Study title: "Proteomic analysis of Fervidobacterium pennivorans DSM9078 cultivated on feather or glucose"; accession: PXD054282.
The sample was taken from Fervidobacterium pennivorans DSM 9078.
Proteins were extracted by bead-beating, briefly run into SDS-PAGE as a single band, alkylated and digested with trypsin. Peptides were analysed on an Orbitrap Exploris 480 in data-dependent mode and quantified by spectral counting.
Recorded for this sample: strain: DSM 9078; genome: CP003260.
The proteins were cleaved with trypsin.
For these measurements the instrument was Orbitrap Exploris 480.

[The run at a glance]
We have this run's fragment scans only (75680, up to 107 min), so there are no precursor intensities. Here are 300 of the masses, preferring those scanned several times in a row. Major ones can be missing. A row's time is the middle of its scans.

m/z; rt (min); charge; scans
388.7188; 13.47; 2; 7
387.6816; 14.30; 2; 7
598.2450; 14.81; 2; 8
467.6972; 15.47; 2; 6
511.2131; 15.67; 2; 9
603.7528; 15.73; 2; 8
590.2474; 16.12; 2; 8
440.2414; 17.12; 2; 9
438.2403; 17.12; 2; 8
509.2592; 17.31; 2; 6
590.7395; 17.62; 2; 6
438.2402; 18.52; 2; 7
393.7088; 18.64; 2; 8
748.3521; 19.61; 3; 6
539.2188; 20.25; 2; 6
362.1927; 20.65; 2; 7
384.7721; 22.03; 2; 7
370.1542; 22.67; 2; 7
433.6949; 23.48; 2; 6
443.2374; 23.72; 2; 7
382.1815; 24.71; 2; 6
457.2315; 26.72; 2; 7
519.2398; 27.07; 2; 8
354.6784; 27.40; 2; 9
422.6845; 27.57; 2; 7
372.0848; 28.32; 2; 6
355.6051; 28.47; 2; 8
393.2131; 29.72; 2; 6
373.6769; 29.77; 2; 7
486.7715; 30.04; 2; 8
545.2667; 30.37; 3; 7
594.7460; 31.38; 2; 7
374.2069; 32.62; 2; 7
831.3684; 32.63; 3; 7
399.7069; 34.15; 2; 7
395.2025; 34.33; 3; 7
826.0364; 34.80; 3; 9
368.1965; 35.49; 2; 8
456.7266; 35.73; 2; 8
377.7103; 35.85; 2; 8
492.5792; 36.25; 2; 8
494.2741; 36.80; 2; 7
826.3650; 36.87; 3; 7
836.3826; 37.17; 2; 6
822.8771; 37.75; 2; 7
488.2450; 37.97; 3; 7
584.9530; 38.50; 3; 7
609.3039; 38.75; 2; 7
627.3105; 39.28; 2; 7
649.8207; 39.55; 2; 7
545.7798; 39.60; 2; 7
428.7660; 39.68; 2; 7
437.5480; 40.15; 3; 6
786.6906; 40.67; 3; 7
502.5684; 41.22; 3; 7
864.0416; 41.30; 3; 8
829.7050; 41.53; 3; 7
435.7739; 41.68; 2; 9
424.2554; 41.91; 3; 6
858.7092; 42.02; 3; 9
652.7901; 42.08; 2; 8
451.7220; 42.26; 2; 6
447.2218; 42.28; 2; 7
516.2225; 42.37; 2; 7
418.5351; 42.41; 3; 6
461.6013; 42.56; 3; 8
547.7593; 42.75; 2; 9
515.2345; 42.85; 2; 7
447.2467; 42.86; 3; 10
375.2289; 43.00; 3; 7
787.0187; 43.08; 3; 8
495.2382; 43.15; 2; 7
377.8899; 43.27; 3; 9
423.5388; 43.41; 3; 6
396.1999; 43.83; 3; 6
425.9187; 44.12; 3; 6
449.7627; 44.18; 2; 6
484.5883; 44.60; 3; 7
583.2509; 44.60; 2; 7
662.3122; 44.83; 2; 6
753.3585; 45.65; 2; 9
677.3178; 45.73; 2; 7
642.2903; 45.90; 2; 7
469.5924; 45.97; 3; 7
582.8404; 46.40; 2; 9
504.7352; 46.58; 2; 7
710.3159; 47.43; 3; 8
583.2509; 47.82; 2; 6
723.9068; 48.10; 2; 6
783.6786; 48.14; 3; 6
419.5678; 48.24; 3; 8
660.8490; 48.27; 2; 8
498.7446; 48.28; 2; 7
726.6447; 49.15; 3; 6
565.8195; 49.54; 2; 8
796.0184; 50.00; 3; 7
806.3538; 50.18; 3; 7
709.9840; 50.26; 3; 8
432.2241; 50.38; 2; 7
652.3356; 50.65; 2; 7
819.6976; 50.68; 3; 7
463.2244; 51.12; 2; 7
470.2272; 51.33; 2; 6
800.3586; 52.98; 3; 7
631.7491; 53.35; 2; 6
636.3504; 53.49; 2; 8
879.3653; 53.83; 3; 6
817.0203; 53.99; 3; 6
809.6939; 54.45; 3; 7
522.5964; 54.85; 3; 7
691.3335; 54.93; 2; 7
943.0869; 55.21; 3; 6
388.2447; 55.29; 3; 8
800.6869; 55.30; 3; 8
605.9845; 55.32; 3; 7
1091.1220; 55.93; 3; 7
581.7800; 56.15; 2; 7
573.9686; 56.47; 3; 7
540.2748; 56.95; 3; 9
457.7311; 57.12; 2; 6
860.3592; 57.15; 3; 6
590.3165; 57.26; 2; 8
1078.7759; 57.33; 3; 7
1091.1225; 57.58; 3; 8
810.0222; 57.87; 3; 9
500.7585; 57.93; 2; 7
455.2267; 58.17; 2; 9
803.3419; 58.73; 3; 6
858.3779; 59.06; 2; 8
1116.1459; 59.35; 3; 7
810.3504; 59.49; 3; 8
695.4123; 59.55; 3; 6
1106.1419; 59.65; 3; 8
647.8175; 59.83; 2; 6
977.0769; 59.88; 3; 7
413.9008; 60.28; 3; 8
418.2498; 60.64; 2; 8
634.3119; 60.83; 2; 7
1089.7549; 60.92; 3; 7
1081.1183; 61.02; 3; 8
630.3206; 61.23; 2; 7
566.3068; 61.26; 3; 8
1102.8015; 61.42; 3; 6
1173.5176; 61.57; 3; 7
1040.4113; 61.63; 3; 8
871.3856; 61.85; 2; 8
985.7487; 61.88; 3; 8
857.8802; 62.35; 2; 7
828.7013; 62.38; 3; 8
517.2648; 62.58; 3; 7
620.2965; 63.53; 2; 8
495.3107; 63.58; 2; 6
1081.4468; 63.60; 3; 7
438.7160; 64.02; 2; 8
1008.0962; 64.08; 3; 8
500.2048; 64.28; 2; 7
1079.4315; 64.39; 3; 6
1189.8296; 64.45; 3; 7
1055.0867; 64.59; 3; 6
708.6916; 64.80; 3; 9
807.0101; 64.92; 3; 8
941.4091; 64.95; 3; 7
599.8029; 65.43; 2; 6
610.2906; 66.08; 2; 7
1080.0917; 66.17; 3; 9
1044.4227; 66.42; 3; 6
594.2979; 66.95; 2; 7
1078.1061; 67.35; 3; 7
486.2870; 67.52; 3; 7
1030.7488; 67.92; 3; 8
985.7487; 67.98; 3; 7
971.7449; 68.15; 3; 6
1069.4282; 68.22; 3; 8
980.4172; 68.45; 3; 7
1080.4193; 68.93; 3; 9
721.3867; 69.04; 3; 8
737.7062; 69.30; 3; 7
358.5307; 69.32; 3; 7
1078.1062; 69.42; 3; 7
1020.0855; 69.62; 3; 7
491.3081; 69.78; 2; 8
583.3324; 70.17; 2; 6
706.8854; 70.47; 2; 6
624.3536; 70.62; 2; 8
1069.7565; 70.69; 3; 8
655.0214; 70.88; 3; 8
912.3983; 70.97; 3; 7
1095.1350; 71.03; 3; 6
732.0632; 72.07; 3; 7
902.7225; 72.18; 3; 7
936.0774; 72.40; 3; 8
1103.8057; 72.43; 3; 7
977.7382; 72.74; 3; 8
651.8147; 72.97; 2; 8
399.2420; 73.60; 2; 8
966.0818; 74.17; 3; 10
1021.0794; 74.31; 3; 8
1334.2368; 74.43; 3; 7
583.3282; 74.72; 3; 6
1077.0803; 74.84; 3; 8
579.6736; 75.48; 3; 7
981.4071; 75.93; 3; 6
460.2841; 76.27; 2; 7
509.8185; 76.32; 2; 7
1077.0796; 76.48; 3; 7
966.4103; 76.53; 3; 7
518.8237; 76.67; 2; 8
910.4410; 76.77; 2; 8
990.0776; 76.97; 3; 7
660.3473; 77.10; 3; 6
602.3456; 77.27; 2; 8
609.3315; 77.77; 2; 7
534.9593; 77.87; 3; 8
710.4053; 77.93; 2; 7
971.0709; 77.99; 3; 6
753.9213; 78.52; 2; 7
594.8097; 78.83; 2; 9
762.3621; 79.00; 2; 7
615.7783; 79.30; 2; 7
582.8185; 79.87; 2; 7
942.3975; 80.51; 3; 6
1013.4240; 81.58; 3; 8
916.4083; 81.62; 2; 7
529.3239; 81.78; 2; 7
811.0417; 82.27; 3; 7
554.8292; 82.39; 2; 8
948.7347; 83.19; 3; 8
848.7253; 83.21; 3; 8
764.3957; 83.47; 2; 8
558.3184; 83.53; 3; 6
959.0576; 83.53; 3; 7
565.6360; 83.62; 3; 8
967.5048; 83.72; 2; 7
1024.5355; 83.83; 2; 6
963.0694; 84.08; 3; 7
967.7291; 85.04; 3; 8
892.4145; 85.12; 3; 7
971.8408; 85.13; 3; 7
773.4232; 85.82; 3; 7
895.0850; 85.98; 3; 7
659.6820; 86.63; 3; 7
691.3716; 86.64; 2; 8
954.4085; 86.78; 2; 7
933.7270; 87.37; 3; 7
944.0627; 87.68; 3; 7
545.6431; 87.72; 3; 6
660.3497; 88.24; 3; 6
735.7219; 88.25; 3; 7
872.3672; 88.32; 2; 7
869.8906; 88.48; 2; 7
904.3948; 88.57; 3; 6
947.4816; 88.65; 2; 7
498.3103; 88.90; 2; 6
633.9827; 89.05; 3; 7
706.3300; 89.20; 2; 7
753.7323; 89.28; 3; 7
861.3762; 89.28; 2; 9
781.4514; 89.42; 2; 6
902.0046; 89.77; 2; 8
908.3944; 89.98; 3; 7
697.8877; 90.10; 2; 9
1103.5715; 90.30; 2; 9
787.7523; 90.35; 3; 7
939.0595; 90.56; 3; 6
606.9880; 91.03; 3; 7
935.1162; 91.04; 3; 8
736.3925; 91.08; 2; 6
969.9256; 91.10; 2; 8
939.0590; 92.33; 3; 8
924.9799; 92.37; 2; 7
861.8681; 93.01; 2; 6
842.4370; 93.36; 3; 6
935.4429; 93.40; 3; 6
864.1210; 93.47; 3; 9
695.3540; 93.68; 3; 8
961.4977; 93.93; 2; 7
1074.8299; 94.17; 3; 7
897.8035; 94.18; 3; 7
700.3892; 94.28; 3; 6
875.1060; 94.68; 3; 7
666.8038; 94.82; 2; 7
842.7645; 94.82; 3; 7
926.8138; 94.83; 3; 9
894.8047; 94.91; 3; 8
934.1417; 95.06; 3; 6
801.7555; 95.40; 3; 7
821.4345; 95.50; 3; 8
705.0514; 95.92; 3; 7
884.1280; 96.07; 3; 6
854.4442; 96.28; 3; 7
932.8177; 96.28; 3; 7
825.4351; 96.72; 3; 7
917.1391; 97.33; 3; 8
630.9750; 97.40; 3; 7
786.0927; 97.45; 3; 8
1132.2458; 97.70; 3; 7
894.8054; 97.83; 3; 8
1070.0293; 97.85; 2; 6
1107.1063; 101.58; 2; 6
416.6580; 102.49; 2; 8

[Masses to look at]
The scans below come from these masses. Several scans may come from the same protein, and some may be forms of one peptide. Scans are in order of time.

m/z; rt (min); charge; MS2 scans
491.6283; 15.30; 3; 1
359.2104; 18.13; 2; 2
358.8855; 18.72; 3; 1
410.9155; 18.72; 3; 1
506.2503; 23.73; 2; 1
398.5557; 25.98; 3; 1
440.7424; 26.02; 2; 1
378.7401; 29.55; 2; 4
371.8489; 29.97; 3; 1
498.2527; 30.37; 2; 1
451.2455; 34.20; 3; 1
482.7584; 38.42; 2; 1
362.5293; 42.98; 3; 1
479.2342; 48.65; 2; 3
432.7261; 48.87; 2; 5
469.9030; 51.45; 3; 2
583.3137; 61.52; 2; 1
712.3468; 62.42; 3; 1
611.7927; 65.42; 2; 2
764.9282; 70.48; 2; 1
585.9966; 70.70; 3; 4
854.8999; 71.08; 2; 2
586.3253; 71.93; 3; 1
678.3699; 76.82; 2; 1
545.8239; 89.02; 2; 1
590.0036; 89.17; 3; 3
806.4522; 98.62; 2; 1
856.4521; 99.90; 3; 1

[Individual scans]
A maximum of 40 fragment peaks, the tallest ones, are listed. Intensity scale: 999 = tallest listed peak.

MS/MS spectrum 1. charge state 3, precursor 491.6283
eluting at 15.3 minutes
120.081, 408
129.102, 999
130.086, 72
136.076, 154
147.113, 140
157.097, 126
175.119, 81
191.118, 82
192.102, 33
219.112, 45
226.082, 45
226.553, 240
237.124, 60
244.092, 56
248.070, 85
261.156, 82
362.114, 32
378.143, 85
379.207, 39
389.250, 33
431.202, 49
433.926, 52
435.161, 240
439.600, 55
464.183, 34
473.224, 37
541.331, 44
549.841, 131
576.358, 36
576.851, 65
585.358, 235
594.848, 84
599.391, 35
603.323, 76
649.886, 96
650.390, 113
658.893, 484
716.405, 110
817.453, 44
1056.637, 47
Rank 1: GVFANTKRPIKGGK
Posterior probability: 0.99
Alternative assignments: n/a
What each peak is:
m/z 129.102: a(2)
m/z 658.893: y(12)²⁺
m/z 120.081: imm F
m/z 585.358: y(11)²⁺
m/z 147.113: y(1)
m/z 549.841: y(10)²⁺
m/z 157.097: b(2)
m/z 650.390: y(12)-H2O²⁺+i
m/z 649.886: y(12)-H2O²⁺
m/z 191.118: internal FA-CO
m/z 261.156: y(3)
m/z 130.086: y(1)-NH3
m/z 576.851: y(11)-NH3²⁺
m/z 439.600: y(12)³⁺
m/z 219.112: internal FA
m/z 541.331: y(10)-NH3²⁺
m/z 576.358: y(11)-H2O²⁺
m/z 599.391: y(6)
m/z 389.250: y(4)

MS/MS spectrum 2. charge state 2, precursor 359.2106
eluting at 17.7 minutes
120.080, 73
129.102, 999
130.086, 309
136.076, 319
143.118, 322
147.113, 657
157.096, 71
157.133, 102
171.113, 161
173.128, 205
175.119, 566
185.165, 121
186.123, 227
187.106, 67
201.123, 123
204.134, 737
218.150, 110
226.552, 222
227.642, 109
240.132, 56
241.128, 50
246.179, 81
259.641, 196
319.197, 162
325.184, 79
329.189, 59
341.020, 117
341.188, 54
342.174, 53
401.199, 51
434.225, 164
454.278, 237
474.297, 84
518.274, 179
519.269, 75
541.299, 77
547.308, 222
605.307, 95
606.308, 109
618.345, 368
Rank 1: VAIDTAK
Posterior probability: 0.99
Alternative assignments: n/a
What each peak is:
m/z 129.102: y(1)-H2O
m/z 147.113: y(1)
m/z 618.345: y(6)
m/z 143.118: a(2)
m/z 130.086: y(1)-NH3
m/z 547.308: y(5)
m/z 434.225: y(4)
m/z 319.197: y(3)
m/z 171.113: b(2)
m/z 201.123: y(2)-NH3
m/z 218.150: y(2)

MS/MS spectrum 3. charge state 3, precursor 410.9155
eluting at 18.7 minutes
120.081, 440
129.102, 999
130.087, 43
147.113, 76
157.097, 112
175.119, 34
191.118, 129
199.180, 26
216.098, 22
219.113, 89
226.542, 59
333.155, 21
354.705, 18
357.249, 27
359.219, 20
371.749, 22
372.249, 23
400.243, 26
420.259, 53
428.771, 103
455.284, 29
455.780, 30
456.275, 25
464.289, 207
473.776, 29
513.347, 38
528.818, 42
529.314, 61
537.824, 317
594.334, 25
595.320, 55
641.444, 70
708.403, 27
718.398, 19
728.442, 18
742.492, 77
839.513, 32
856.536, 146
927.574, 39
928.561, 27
Against scan 1, the neutral mass is about 242.14 Da lighter. Recurring here: that scan's b(2) and y(1). Shifted by that mass, divided by the ion's charge: that scan's y(6) to 357.249 (y(3) here), y(10)²⁺ to 428.771 (y(7)²⁺ here), y(11)²⁺ to 464.289 (y(8)²⁺ here), y(12)²⁺ to 537.824 (y(9)²⁺ here).
Rank 1: GVFANTKRPIK
Posterior probability: 0.99
Alternative assignments: n/a
What each peak is:
m/z 129.102: a(2)
m/z 120.081: imm F
m/z 537.824: y(9)²⁺
m/z 464.289: y(8)²⁺
m/z 856.536: y(7)
m/z 191.118: internal FA-CO
m/z 157.097: b(2)
m/z 428.771: y(7)²⁺
m/z 219.113: internal FA
m/z 742.492: y(6)
m/z 147.113: y(1)
m/z 641.444: y(5)
m/z 529.314: y(9)-NH3²⁺
m/z 420.259: y(7)-NH3²⁺
m/z 130.087: y(1)-NH3
m/z 528.818: y(9)-H2O²⁺
m/z 927.574: y(8)
m/z 513.347: y(4)
m/z 839.513: y(7)-NH3
m/z 455.780: y(8)-NH3²⁺
m/z 455.284: y(8)-H2O²⁺
m/z 357.249: y(3)
m/z 371.749: y(6)²⁺
m/z 216.098: internal NT
m/z 333.155: internal FAN

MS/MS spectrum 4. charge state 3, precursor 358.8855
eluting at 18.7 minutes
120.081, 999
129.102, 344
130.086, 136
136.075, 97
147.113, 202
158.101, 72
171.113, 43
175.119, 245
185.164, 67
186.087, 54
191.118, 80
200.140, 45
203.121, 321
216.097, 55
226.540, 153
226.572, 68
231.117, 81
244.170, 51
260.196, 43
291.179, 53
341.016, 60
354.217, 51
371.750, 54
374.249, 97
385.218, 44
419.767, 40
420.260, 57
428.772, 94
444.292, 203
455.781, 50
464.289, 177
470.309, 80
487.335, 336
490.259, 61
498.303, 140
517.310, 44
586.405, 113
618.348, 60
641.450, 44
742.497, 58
Against scan 3, the neutral mass is about 156.09 Da lighter. The peaks in common include scan 3's y(1), y(5), y(6), y(6)²⁺, y(7)²⁺ and y(8)²⁺.
Rank 1: FANTKRPIK
Posterior probability: 0.99
Alternative assignments: n/a
What each peak is:
m/z 120.081: imm F
m/z 129.102: y(1)-H2O
m/z 147.113: y(1)
m/z 464.289: y(8)²⁺
m/z 130.086: y(1)-NH3
m/z 428.772: y(7)²⁺
m/z 191.118: a(2)
m/z 742.497: y(6)
m/z 420.260: y(7)-NH3²⁺
m/z 216.097: internal NT
m/z 186.087: internal AN
m/z 371.750: y(6)²⁺
m/z 455.781: y(8)-NH3²⁺
m/z 641.450: y(5)
m/z 260.196: y(2)
m/z 419.767: y(7)-H2O²⁺

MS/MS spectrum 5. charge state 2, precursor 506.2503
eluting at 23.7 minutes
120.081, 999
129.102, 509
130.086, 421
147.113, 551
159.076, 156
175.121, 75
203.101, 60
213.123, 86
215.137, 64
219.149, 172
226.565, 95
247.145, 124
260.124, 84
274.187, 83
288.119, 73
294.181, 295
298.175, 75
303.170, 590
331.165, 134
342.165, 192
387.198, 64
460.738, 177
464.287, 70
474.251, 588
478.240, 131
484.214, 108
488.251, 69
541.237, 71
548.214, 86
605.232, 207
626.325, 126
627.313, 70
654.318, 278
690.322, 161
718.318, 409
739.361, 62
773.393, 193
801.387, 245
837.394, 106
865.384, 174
Rank 1: M(ox)REDGLFK
Posterior probability: 0.99
Alternative assignments: n/a
What each peak is:
m/z 120.081: imm F
m/z 474.251: prec-CH4SO²⁺
m/z 147.113: y(1)
m/z 129.102: y(1)-H2O
m/z 130.086: y(1)-NH3
m/z 718.318: b(6)
m/z 294.181: y(2)
m/z 654.318: b(6)-CH4SO
m/z 801.387: b(7)-CH4SO
m/z 605.232: b(5)
m/z 865.384: b(7)
m/z 690.322: a(6)
m/z 484.214: b(4)-CH4SO
m/z 837.394: a(7)
m/z 548.214: b(4)
m/z 541.237: b(5)-CH4SO
m/z 464.287: y(4)

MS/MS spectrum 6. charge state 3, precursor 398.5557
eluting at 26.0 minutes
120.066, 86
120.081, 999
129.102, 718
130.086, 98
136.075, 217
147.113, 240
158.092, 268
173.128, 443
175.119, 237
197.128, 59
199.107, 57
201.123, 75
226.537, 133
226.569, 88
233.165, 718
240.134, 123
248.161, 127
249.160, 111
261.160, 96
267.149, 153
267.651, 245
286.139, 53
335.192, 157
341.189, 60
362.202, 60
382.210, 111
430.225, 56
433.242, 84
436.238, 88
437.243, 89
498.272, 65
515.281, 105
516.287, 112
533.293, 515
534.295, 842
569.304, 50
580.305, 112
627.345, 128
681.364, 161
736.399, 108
Rank 1: SLEKGVFANTK
Posterior probability: 0.99
Alternative assignments: n/a
What each peak is:
m/z 120.081: imm F
m/z 129.102: y(1)-H2O
m/z 173.128: a(2)
m/z 147.113: y(1)
m/z 248.161: y(2)
m/z 580.305: y(5)
m/z 736.399: y(7)
m/z 515.281: b(5)
m/z 130.086: y(1)-NH3
m/z 433.242: y(4)
m/z 201.123: b(2)
m/z 362.202: y(3)

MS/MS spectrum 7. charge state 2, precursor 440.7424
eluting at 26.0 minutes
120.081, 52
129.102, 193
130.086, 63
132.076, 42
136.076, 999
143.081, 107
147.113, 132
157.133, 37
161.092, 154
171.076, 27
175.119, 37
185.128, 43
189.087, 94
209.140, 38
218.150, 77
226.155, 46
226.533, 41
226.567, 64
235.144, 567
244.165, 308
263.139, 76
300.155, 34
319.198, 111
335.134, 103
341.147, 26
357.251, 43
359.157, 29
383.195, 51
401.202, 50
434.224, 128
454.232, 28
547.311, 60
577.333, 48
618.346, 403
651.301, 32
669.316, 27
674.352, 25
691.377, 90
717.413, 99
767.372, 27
Relative to scan 2, this peptide measures about 163.06 Da heavier. Recurring here: that scan's y(1), y(2), y(3), y(4), y(5) and y(6).
Rank 1: YVAIDTAK
Posterior probability: 0.99
Alternative assignments: n/a
What each peak is:
m/z 136.076: imm Y
m/z 235.144: a(2)
m/z 618.346: y(6)
m/z 129.102: y(1)-H2O
m/z 147.113: y(1)
m/z 434.224: y(4)
m/z 319.198: y(3)
m/z 717.413: y(7)
m/z 218.150: y(2)
m/z 263.139: b(2)
m/z 130.086: y(1)-NH3
m/z 547.311: y(5)
m/z 401.202: internal AIDT
m/z 185.128: internal AI
m/z 157.133: internal AI-CO
m/z 300.155: internal AID

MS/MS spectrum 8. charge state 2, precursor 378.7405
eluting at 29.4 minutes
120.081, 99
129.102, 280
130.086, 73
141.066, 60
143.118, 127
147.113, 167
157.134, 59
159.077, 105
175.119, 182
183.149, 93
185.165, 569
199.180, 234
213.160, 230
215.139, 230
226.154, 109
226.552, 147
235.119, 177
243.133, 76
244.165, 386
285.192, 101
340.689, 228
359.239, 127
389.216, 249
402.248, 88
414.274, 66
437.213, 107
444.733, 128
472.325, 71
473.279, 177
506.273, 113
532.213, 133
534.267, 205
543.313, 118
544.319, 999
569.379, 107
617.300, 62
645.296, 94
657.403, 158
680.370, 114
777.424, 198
Rank 1: VLAALNR
Posterior probability: 0.75
Alternative assignments: VIAALNR (0.25)
What each peak is (top candidate):
m/z 544.319: y(5)
m/z 185.165: a(2)
m/z 213.160: b(2)
m/z 175.119: y(1)
m/z 473.279: y(4)
m/z 657.403: y(6)
m/z 402.248: y(3)
Probable co-eluting peptide: IIEPHEGLPK (3+, m/z 378.22): y(1) 147.113, y(2) 244.165, y(4) 414.274, y(5) 543.313, y(6) 680.370, y(7) 777.424

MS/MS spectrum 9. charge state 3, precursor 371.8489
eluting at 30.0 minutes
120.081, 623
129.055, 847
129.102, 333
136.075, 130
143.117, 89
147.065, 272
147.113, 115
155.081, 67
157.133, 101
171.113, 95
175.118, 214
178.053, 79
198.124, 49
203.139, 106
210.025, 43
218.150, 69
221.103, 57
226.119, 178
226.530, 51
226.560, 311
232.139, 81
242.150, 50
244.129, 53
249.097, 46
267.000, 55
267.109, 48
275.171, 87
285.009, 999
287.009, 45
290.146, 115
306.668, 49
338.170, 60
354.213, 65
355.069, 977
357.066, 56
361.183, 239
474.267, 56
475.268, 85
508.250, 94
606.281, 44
Rank 1: SKQFDFADR
Posterior probability: 0.98
Alternative assignments: n/a
What each peak is:
m/z 120.081: imm F
m/z 361.183: y(3)
m/z 175.118: y(1)
m/z 290.146: y(2)
m/z 508.250: y(4)
m/z 198.124: b(2)-H2O
m/z 606.281: b(5)

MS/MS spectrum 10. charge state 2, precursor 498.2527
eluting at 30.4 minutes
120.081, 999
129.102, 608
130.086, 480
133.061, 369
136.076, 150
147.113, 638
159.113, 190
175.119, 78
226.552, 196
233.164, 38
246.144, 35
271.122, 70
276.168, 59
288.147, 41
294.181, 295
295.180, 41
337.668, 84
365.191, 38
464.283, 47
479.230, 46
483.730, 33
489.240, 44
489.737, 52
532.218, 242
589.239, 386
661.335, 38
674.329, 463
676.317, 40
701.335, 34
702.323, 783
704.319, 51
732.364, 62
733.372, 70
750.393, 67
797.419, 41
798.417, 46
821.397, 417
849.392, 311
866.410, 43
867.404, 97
Relative to scan 5, this peptide measures about 16.00 Da lighter. The peaks in common include scan 5's y(1), y(2) and y(4). Moved by the same mass: that scan's b(4) to 532.218, b(5) to 589.239, b(6) to 702.323, b(7) to 849.392.
Rank 1: MREDGLFK
Posterior probability: 0.99
Alternative assignments: n/a
What each peak is:
m/z 120.081: imm F
m/z 702.323: b(6)
m/z 147.113: y(1)
m/z 129.102: y(1)-H2O
m/z 130.086: y(1)-NH3
m/z 674.329: a(6)
m/z 821.397: a(7)
m/z 589.239: b(5)
m/z 849.392: b(7)
m/z 294.181: y(2)
m/z 532.218: b(4)
m/z 271.122: b(2)-NH3
m/z 276.168: y(2)-H2O
m/z 489.737: prec-NH3²⁺
m/z 464.283: y(4)
m/z 288.147: b(2)

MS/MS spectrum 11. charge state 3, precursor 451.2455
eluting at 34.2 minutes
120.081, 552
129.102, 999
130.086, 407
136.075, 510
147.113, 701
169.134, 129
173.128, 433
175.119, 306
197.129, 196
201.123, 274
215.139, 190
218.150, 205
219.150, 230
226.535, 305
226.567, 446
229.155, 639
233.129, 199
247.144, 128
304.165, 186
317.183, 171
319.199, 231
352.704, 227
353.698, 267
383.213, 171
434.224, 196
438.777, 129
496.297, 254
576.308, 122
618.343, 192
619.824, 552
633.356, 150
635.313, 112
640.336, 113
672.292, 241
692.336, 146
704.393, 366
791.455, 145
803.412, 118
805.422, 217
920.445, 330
Compared with scan 7, the neutral mass is about 471.24 Da heavier. The peaks in common include scan 7's y(1), y(2), y(3), y(4) and y(6).
Rank 1: LSDRYVAIDTAK
Posterior probability: 0.99
Alternative assignments: n/a
What each peak is:
m/z 129.102: y(1)-H2O
m/z 147.113: y(1)
m/z 619.824: y(11)²⁺
m/z 136.075: imm Y
m/z 173.128: a(2)
m/z 130.086: y(1)-NH3
m/z 201.123: b(2)
m/z 319.199: y(3)
m/z 805.422: b(7)
m/z 218.150: y(2)
m/z 434.224: y(4)
m/z 618.343: y(6)
m/z 576.308: y(10)²⁺
m/z 635.313: b(5)

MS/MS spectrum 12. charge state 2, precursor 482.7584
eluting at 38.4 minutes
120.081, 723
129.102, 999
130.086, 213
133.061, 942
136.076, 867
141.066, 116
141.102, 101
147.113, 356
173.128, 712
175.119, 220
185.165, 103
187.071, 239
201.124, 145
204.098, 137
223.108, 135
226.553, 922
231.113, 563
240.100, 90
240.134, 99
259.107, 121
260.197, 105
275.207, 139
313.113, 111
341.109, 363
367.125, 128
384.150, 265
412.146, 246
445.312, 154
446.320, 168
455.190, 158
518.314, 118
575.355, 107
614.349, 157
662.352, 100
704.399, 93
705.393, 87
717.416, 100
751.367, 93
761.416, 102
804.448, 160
Compared with scan 6, the neutral mass is about 229.14 Da lighter. The peaks in common include that scan's b(2). Shifted by that mass: scan 6's y(3) to 133.061 (y(1) here), y(4) to 204.098 (y(2) here).
Rank 1: SLEKGVFAN
Posterior probability: 0.98
Alternative assignments: n/a
What each peak is:
m/z 133.061: y(1)
m/z 120.081: imm F
m/z 173.128: a(2)
m/z 187.071: y(2)-NH3
m/z 614.349: b(6)
m/z 201.124: b(2)
m/z 204.098: y(2)
m/z 761.416: b(7)

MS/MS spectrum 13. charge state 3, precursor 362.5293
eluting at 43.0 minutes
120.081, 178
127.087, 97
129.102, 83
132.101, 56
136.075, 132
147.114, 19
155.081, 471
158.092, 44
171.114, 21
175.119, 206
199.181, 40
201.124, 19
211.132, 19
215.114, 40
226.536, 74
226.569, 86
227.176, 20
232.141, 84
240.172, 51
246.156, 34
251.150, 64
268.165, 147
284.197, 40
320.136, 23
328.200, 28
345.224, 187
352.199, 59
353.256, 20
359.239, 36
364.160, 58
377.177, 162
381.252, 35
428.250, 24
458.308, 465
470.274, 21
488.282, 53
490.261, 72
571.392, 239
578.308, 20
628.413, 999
Rank 1: IHTPFLSDR
Posterior probability: 0.99
Alternative assignments: n/a
What each peak is:
m/z 175.119: y(1)
m/z 120.081: imm F
m/z 377.177: y(3)
m/z 490.261: y(4)
m/z 251.150: b(2)
m/z 352.199: b(3)
m/z 158.092: y(1)-NH3
m/z 578.308: b(5)-H2O

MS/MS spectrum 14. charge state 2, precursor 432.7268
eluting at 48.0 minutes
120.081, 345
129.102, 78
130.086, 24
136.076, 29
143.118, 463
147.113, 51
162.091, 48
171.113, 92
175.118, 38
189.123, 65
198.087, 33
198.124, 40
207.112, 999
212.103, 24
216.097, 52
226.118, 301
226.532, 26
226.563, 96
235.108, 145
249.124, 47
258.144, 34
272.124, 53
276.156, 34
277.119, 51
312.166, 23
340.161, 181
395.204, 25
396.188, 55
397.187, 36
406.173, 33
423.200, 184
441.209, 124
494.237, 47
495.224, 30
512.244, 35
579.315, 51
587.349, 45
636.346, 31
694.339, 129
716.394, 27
Rank 1: GLDGVFEK
Posterior probability: 0.95
Alternative assignments: n/a
What each peak is:
m/z 143.118: a(2)
m/z 120.081: imm F
m/z 694.339: y(6)
m/z 171.113: b(2)
m/z 129.102: y(1)-H2O
m/z 272.124: internal DGV
m/z 579.315: y(5)
m/z 147.113: y(1)
m/z 276.156: y(2)
m/z 258.144: a(3)
m/z 130.086: y(1)-NH3

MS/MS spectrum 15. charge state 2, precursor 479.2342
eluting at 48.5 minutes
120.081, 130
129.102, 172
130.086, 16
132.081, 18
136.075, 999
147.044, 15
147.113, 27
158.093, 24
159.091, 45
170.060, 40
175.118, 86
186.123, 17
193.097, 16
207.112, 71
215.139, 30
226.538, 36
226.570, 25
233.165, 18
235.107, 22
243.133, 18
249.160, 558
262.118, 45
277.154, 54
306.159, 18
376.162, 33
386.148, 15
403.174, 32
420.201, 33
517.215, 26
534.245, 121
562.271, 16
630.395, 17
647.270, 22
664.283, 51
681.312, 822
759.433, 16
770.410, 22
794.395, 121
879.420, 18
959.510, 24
Rank 1: YIFNNMR
Posterior probability: 0.99
Alternative assignments: n/a
What each peak is:
m/z 136.075: imm Y
m/z 681.312: y(5)
m/z 249.160: a(2)
m/z 120.081: imm F
m/z 534.245: y(4)
m/z 794.395: y(6)
m/z 175.118: y(1)
m/z 277.154: b(2)
m/z 664.283: y(5)-NH3
m/z 262.118: internal FN
m/z 420.201: y(3)
m/z 376.162: internal FNN
m/z 403.174: y(3)-NH3
m/z 517.215: y(4)-NH3
m/z 158.093: y(1)-NH3
m/z 306.159: y(2)

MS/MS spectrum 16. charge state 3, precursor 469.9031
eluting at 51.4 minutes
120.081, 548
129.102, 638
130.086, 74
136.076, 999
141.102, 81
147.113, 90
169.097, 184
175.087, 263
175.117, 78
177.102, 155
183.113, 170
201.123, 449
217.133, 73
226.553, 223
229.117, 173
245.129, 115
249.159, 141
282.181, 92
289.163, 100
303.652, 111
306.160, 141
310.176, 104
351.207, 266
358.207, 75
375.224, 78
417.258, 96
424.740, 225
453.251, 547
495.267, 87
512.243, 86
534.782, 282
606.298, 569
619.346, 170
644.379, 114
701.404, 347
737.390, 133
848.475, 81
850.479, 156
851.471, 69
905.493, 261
Rank 1: GKYYYNPFVEK
Posterior probability: 0.90
Alternative assignments: n/a
What each peak is:
m/z 136.076: imm Y
m/z 129.102: y(1)-H2O
m/z 120.081: imm F
m/z 169.097: b(2)-NH3
m/z 619.346: y(5)
m/z 310.176: y(5)²⁺
m/z 147.113: y(1)
m/z 375.224: y(3)
m/z 130.086: y(1)-NH3
Probable co-eluting peptide: EVLYGFGGGIKGGR (3+, m/z 470.59): y(1) 175.117, b(2) 229.117, y(3) 289.163, y(4) 417.258, y(7) 644.379, y(8) 701.404, y(9) 848.475, y(10) 905.493

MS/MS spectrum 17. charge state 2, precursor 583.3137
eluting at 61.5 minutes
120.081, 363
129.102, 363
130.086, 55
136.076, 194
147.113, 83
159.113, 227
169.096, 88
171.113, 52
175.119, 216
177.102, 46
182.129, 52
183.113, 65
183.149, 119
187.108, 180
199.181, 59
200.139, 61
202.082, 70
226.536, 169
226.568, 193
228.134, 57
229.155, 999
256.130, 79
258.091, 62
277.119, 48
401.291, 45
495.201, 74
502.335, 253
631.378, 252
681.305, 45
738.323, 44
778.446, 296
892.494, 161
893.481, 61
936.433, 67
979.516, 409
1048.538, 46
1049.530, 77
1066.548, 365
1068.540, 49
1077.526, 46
Rank 1: VSSNFETLIR
Posterior probability: 0.99
Alternative assignments: n/a
What each peak is:
m/z 979.516: y(8)
m/z 1066.548: y(9)
m/z 120.081: imm F
m/z 778.446: y(6)
m/z 502.335: y(4)
m/z 631.378: y(5)
m/z 159.113: a(2)
m/z 175.119: y(1)
m/z 187.108: b(2)
m/z 892.494: y(7)
m/z 169.096: b(2)-H2O
m/z 256.130: b(3)-H2O
m/z 1049.530: y(9)-NH3
m/z 202.082: internal SN
m/z 277.119: internal FE
m/z 1048.538: y(9)-H2O
m/z 401.291: y(3)

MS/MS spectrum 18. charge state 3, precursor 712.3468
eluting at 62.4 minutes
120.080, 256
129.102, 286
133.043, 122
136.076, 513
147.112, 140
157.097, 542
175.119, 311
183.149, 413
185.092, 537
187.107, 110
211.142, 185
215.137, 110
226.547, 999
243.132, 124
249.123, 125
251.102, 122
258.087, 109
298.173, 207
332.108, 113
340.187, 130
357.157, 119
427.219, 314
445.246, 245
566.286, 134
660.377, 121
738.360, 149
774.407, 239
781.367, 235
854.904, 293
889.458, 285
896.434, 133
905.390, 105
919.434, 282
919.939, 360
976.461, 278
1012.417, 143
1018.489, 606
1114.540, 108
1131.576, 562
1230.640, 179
Rank 1: SPIEFSDEVLEDNSKAAQR
Posterior probability: 0.99
Alternative assignments: n/a
What each peak is:
m/z 1018.489: y(9)
m/z 1131.576: y(10)
m/z 157.097: a(2)
m/z 185.092: b(2)
m/z 183.149: internal PI-CO
m/z 919.939: y(16)²⁺+i
m/z 427.219: b(4)
m/z 175.119: y(1)
m/z 854.904: y(15)²⁺
m/z 889.458: y(8)
m/z 919.434: y(16)²⁺
m/z 120.080: imm F
m/z 445.246: y(4)
m/z 774.407: y(7)
m/z 781.367: y(14)²⁺
m/z 298.173: b(3)
m/z 211.142: internal PI
m/z 1230.640: y(11)
m/z 566.286: y(10)²⁺
m/z 340.187: internal PIE
m/z 243.132: internal IE
m/z 660.377: y(6)
m/z 332.108: internal SDE
m/z 215.137: internal IE-CO
m/z 1114.540: y(10)-NH3
m/z 905.390: b(8)

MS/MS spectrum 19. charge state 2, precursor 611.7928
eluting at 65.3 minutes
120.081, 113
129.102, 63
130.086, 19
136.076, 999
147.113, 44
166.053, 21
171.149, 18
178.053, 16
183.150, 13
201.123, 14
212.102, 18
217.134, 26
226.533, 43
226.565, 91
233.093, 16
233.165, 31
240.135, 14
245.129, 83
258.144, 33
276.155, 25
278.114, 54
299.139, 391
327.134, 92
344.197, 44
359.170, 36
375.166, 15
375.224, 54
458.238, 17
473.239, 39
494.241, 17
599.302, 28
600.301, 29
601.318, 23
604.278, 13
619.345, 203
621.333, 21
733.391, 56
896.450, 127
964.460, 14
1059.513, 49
Relative to scan 16, this peptide measures about 185.12 Da lighter. The peaks in common include scan 16's y(1), y(3) and y(5).
Rank 1: YYYNPFVEK
Posterior probability: 0.99
Alternative assignments: n/a
What each peak is:
m/z 136.076: imm Y
m/z 299.139: a(2)
m/z 619.345: y(5)
m/z 896.450: y(7)
m/z 120.081: imm F
m/z 327.134: b(2)
m/z 245.129: internal PF
m/z 129.102: y(1)-H2O
m/z 733.391: y(6)
m/z 278.114: internal YN
m/z 375.224: y(3)
m/z 1059.513: y(8)
m/z 147.113: y(1)
m/z 344.197: internal PFV
m/z 473.239: internal PFVE
m/z 359.170: internal NPF
m/z 258.144: y(2)-H2O
m/z 217.134: internal PF-CO
m/z 276.155: y(2)
m/z 130.086: y(1)-NH3
m/z 212.102: internal NP
m/z 458.238: internal NPFV
m/z 375.166: internal YNP

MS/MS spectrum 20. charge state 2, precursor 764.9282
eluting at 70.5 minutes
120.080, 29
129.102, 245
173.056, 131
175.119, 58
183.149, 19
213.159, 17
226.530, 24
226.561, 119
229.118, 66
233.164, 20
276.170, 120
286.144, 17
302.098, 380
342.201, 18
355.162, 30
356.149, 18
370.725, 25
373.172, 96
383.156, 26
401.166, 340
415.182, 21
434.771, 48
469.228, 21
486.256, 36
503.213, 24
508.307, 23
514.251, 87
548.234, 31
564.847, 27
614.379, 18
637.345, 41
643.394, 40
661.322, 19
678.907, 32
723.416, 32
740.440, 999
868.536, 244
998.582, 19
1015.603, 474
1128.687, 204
Rank 1: GDEVIFKPGGIIQR
Posterior probability: 0.99
Alternative assignments: n/a
What each peak is:
m/z 740.440: y(7)
m/z 1015.603: y(9)
m/z 302.098: b(3)
m/z 401.166: b(4)
m/z 868.536: y(8)
m/z 1128.687: y(10)
m/z 173.056: b(2)
m/z 276.170: internal FK
m/z 373.172: a(4)
m/z 514.251: b(5)
m/z 229.118: internal EV
m/z 175.119: y(1)
m/z 434.771: y(8)²⁺
m/z 643.394: y(6)
m/z 486.256: a(5)
m/z 678.907: y(12)²⁺
m/z 723.416: y(7)-NH3
m/z 120.080: imm F
m/z 564.847: y(10)²⁺
m/z 383.156: b(4)-H2O
m/z 370.725: y(7)²⁺
m/z 508.307: y(9)²⁺
m/z 661.322: b(6)
m/z 998.582: y(9)-NH3
m/z 342.201: internal EVI
m/z 614.379: y(11)²⁺
m/z 213.159: internal VI

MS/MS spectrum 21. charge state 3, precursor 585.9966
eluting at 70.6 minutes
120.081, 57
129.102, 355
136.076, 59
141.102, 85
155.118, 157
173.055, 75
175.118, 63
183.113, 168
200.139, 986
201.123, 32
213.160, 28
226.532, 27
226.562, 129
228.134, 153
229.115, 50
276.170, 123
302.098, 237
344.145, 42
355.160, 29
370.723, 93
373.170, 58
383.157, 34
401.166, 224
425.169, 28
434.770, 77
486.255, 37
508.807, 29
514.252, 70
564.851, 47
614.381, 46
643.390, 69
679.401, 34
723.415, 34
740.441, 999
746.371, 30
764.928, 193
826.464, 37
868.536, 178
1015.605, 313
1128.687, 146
Compared with scan 20, the neutral mass is about 227.13 Da heavier. The peaks in common include that scan's y(7), y(7)²⁺, y(8), y(8)²⁺, y(9), y(10), y(10)²⁺ and y(11)²⁺.
Rank 1: NIGDEVIFKPGGIIQR
Posterior probability: 0.99
Alternative assignments: n/a
What each peak is:
m/z 740.441: y(7)
m/z 200.139: a(2)
m/z 1015.605: y(9)
m/z 302.098: internal GDE
m/z 401.166: internal GDEV
m/z 764.928: y(14)²⁺
m/z 868.536: y(8)
m/z 228.134: b(2)
m/z 1128.687: y(10)
m/z 276.170: internal FK
m/z 370.723: y(7)²⁺
m/z 434.770: y(8)²⁺
m/z 173.055: internal GD
m/z 643.390: y(6)
m/z 175.118: y(1)
m/z 120.081: imm F
m/z 564.851: y(10)²⁺
m/z 614.381: y(11)²⁺
m/z 344.145: internal DEV
m/z 383.157: b(4)-NH3
m/z 723.415: y(7)-NH3
m/z 213.160: internal VI

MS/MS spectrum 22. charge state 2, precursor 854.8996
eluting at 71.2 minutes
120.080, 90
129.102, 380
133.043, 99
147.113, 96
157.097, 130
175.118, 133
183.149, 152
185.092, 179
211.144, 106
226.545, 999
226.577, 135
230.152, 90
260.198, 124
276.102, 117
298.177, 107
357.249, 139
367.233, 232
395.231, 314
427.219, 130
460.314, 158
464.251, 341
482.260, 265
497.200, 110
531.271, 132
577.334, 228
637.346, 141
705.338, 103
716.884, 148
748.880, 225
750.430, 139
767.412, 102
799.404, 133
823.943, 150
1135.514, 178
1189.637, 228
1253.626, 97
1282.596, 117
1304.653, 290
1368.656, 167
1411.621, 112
Against scan 18, the neutral mass is about 426.23 Da lighter. Shared peaks include scan 18's b(2), b(3) and b(4). Moved by the same mass: scan 18's y(10) to 705.338 (y(6) here).
Rank 1: SPIEFSDEVLEDNSK
Posterior probability: 0.90
Alternative assignments: n/a
What each peak is:
m/z 129.102: y(1)-H2O
m/z 185.092: b(2)
m/z 1135.514: y(10)
m/z 427.219: b(4)
m/z 157.097: a(2)
m/z 1282.596: y(11)
m/z 1411.621: y(12)
m/z 298.177: b(3)
m/z 705.338: y(6)
m/z 147.113: y(1)
m/z 120.080: imm F

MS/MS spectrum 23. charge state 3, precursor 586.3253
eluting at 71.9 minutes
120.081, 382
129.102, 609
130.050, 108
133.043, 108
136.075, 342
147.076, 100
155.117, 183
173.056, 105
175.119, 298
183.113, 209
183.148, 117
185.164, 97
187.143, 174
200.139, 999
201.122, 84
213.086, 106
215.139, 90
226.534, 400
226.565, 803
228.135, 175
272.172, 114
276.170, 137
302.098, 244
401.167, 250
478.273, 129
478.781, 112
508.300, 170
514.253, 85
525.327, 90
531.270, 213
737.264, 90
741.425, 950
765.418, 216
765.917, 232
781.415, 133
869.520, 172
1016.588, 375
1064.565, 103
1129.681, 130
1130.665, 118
Against scan 21, this peptide measures about 0.99 Da heavier. Recurring here: scan 21's b(2) and y(1). Shifted by that mass, divided by the ion's charge: that scan's y(7) to 741.425, y(8) to 869.520, y(9) to 1016.588, y(10) to 1129.681, y(14)²⁺ to 765.418.
Rank 1: NIGDEVIFKPGGIIQ(deam)R
Posterior probability: 0.85
Alternative assignments: n/a
What each peak is:
m/z 200.139: a(2)
m/z 741.425: y(7)
m/z 120.081: imm F
m/z 1016.588: y(9)
m/z 175.119: y(1)
m/z 401.167: internal GDEV
m/z 302.098: internal GDE
m/z 765.917: y(14)²⁺+i
m/z 765.418: y(14)²⁺
m/z 228.135: b(2)
m/z 869.520: y(8)
m/z 1129.681: y(10)

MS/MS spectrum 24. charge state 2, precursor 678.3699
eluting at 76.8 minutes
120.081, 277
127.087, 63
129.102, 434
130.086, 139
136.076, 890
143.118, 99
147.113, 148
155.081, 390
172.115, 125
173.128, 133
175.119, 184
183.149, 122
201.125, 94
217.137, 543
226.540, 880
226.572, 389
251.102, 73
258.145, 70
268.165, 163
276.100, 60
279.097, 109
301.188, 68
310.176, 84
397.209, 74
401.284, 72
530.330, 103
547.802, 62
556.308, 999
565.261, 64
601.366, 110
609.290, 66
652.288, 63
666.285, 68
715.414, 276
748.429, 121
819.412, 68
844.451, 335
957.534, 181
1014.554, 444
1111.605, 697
Rank 1: MIPGLENAEILR
Posterior probability: 0.99
Alternative assignments: n/a
What each peak is:
m/z 556.308: y(10)²⁺
m/z 1111.605: y(10)
m/z 217.137: a(2)
m/z 1014.554: y(9)
m/z 155.081: internal PG
m/z 844.451: y(7)
m/z 715.414: y(6)
m/z 175.119: y(1)
m/z 957.534: y(8)
m/z 268.165: internal IPG
m/z 601.366: y(5)
m/z 530.330: y(4)
m/z 397.209: internal PGLE
m/z 401.284: y(3)
m/z 127.087: internal PG-CO
m/z 547.802: y(10)-NH3²⁺

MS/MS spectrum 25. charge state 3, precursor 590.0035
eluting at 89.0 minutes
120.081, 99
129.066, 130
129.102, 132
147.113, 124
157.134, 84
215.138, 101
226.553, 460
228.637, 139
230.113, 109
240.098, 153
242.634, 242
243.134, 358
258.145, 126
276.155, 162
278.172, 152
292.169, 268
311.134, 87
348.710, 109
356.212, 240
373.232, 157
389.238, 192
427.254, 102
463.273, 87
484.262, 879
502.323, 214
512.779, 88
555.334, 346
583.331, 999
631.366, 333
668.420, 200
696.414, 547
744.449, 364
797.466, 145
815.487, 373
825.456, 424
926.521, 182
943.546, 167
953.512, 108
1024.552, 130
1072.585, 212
Rank 1: RAQQVLEQAIELLEK
Posterior probability: 0.99
Alternative assignments: n/a
What each peak is:
m/z 583.331: b(5)
m/z 484.262: b(4)
m/z 696.414: b(6)
m/z 825.456: b(7)
m/z 815.487: y(7)
m/z 744.449: y(6)
m/z 243.134: internal LE
m/z 555.334: a(5)
m/z 631.366: y(5)
m/z 292.169: b(5)²⁺
m/z 242.634: b(4)²⁺
m/z 502.323: y(4)
m/z 1072.585: y(9)
m/z 668.420: a(6)
m/z 389.238: y(3)
m/z 926.521: y(8)-NH3
m/z 943.546: y(8)
m/z 276.155: y(2)
m/z 797.466: a(7)
m/z 129.102: y(1)-H2O
m/z 1024.552: b(9)
m/z 258.145: y(2)-H2O
m/z 147.113: y(1)
m/z 348.710: b(6)²⁺
m/z 953.512: b(8)
m/z 427.254: internal AIEL
m/z 215.138: internal LE-CO
m/z 512.779: b(9)²⁺
m/z 463.273: y(8)-H2O²⁺

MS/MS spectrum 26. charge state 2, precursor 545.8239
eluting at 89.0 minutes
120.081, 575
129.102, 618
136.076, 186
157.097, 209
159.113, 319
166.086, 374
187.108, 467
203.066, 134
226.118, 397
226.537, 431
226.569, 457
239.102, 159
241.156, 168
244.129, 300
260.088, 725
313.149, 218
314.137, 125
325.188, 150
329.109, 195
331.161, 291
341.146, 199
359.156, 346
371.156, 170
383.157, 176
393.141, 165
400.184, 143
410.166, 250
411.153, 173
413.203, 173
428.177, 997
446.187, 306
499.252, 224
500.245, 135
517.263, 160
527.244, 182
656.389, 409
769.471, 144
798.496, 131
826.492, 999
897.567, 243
Rank 1: RVFGPVLGVF
Posterior probability: 0.80
Alternative assignments: n/a
What each peak is:
m/z 826.492: b(8)
m/z 120.081: imm F
m/z 656.389: b(6)
m/z 166.086: y(1)
m/z 769.471: b(7)
m/z 798.496: a(8)

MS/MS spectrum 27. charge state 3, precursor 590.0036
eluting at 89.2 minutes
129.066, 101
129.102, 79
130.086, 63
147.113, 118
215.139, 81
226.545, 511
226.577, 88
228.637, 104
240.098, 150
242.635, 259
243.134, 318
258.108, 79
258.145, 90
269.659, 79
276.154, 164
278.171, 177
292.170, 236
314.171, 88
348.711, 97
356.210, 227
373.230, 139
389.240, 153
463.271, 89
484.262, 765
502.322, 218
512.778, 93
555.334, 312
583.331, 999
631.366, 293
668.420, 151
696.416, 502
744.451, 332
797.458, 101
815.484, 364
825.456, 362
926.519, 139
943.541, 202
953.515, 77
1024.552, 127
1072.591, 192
Same precursor as scan 25 and at about the same time. The peaks in common include that scan's y(2), y(3), y(4), y(5), y(6), y(7), y(8) and y(9).
Rank 1: RAQQVLEQAIELLEK
Posterior probability: 0.99
Alternative assignments: n/a
What each peak is:
m/z 583.331: b(5)
m/z 484.262: b(4)
m/z 696.416: b(6)
m/z 815.484: y(7)
m/z 825.456: b(7)
m/z 744.451: y(6)
m/z 243.134: internal LE
m/z 555.334: a(5)
m/z 631.366: y(5)
m/z 242.635: b(4)²⁺
m/z 292.170: b(5)²⁺
m/z 502.322: y(4)
m/z 943.541: y(8)
m/z 1072.591: y(9)
m/z 276.154: y(2)
m/z 389.240: y(3)
m/z 668.420: a(6)
m/z 240.098: internal EQ-H2O
m/z 926.519: y(8)-NH3
m/z 1024.552: b(9)
m/z 147.113: y(1)
m/z 797.458: a(7)
m/z 348.711: b(6)²⁺
m/z 512.778: b(9)²⁺
m/z 258.145: y(2)-H2O
m/z 463.271: y(8)-H2O²⁺
m/z 314.171: internal AIE
m/z 215.139: internal LE-CO
m/z 258.108: internal EQ
m/z 129.102: y(1)-H2O
m/z 953.515: b(8)
m/z 130.086: y(1)-NH3

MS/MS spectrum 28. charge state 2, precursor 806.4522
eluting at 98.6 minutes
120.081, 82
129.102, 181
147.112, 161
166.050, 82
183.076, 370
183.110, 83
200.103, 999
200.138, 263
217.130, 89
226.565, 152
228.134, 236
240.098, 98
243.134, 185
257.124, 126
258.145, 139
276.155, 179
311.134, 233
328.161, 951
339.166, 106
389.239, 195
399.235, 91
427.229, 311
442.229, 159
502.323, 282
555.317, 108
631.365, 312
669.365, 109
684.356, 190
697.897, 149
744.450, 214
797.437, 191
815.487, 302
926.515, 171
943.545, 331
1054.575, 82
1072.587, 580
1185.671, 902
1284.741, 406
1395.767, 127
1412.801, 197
Against scan 25, this peptide measures about 156.10 Da lighter. Shared peaks include that scan's y(2), y(3), y(4), y(5), y(6), y(7), y(8) and y(9). Moved by the same mass: scan 25's b(4) to 328.161 (b(3) here), b(5) to 427.229 (b(4) here).
Rank 1: AQQVLEQAIELLEK
Posterior probability: 0.99
Alternative assignments: n/a
What each peak is:
m/z 200.103: b(2)
m/z 328.161: b(3)
m/z 1185.671: y(10)
m/z 1072.587: y(9)
m/z 1284.741: y(11)
m/z 183.076: b(2)-NH3
m/z 943.545: y(8)
m/z 631.365: y(5)
m/z 427.229: b(4)
m/z 815.487: y(7)
m/z 502.323: y(4)
m/z 200.138: internal QV-CO
m/z 228.134: internal QV
m/z 311.134: b(3)-NH3
m/z 744.450: y(6)
m/z 1412.801: y(12)
m/z 389.239: y(3)
m/z 243.134: internal LE
m/z 129.102: y(1)-H2O
m/z 276.155: y(2)
m/z 926.515: y(8)-NH3
m/z 147.112: y(1)
m/z 442.229: internal LEQA
m/z 697.897: y(12)-H2O²⁺
m/z 258.145: y(2)-H2O
m/z 1395.767: y(12)-NH3
m/z 257.124: internal QQ
m/z 399.235: a(4)
m/z 1054.575: y(9)-H2O

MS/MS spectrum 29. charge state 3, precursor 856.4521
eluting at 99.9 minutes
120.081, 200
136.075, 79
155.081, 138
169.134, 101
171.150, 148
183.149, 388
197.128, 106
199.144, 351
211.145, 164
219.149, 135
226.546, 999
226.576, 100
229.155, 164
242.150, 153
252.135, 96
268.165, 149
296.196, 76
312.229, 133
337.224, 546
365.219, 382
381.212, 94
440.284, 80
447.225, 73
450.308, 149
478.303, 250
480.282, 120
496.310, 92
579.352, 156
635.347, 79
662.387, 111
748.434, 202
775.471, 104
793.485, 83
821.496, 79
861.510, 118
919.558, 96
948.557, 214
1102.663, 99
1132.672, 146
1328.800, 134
Rank 1: FVEALSDDFNTPVALSIIFDVVR
Posterior probability: 0.90
Alternative assignments: n/a
What each peak is:
m/z 948.557: y(8)
m/z 748.434: y(6)
m/z 120.081: imm F
m/z 1132.672: y(10)
m/z 219.149: a(2)
m/z 1328.800: y(12)
m/z 861.510: y(7)
m/z 635.347: y(5)
m/z 447.225: b(4)

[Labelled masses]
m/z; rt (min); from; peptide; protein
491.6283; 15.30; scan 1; GVFANTKRPIKGGK; D-Lysine 5,6-aminomutase alpha subunit (H9UAZ0)
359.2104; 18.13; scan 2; VAIDTAK; D-Lysine 5,6-aminomutase alpha subunit (H9UAZ0)
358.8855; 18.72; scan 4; FANTKRPIK; D-Lysine 5,6-aminomutase alpha subunit (H9UAZ0)
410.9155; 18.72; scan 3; GVFANTKRPIK; D-Lysine 5,6-aminomutase alpha subunit (H9UAZ0)
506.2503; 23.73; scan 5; M(ox)REDGLFK; D-Lysine 5,6-aminomutase alpha subunit (H9UAZ0)
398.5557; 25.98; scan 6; SLEKGVFANTK; D-Lysine 5,6-aminomutase alpha subunit (H9UAZ0)
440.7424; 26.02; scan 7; YVAIDTAK; D-Lysine 5,6-aminomutase alpha subunit (H9UAZ0)
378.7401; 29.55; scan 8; VLAALNR (I or L uncertain); cysS
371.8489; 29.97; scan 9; SKQFDFADR; cysS
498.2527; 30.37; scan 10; MREDGLFK; D-Lysine 5,6-aminomutase alpha subunit (H9UAZ0)
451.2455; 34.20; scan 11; LSDRYVAIDTAK; D-Lysine 5,6-aminomutase alpha subunit (H9UAZ0)
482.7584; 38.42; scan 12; SLEKGVFAN; D-Lysine 5,6-aminomutase alpha subunit (H9UAZ0)
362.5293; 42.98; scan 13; IHTPFLSDR; D-Lysine 5,6-aminomutase alpha subunit (H9UAZ0)
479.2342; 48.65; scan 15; YIFNNMR; D-Lysine 5,6-aminomutase alpha subunit (H9UAZ0)
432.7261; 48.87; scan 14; GLDGVFEK; D-Lysine 5,6-aminomutase alpha subunit (H9UAZ0)
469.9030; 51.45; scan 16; GKYYYNPFVEK; D-Lysine 5,6-aminomutase alpha subunit (H9UAZ0)
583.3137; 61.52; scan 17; VSSNFETLIR; cysS
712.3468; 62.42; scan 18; SPIEFSDEVLEDNSKAAQR; cysS
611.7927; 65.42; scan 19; YYYNPFVEK; D-Lysine 5,6-aminomutase alpha subunit (H9UAZ0)
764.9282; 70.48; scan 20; GDEVIFKPGGIIQR; D-Lysine 5,6-aminomutase alpha subunit (H9UAZ0)
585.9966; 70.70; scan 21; NIGDEVIFKPGGIIQR; D-Lysine 5,6-aminomutase alpha subunit (H9UAZ0)
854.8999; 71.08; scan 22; SPIEFSDEVLEDNSK; cysS
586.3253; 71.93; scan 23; NIGDEVIFKPGGIIQ(deam)R; D-Lysine 5,6-aminomutase alpha subunit (H9UAZ0)
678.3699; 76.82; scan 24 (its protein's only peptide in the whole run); MIPGLENAEILR; trmFO (rests on one peptide)
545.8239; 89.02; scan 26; RVFGPVLGVF (uncertain); cysS, if the peptide is right
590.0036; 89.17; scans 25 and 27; RAQQVLEQAIELLEK; D-Lysine 5,6-aminomutase alpha subunit (H9UAZ0)
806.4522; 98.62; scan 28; AQQVLEQAIELLEK; D-Lysine 5,6-aminomutase alpha subunit (H9UAZ0)
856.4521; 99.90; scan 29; FVEALSDDFNTPVALSIIFDVVR; cysS

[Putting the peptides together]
- Scans 1, 2, 3, 4, 5, 6, 7, 10, 11, 12, 13, 14, 15, 16, 19, 20, 21, 23, 25, 27 and 28: 18 peptides of D-Lysine 5,6-aminomutase alpha subunit (Ferpe_0545, H9UAZ0). These scans cover residues 416-515 of its 523 residues.
- Scans 8, 9, 17, 18, 22 and 29: 6 peptides of Cysteine--tRNA ligase (cysS, H9UAR3). These scans cover residues 302-327, 351-373, 418-427 and 439-447 of its 476 residues. Scan 26 may belong here too.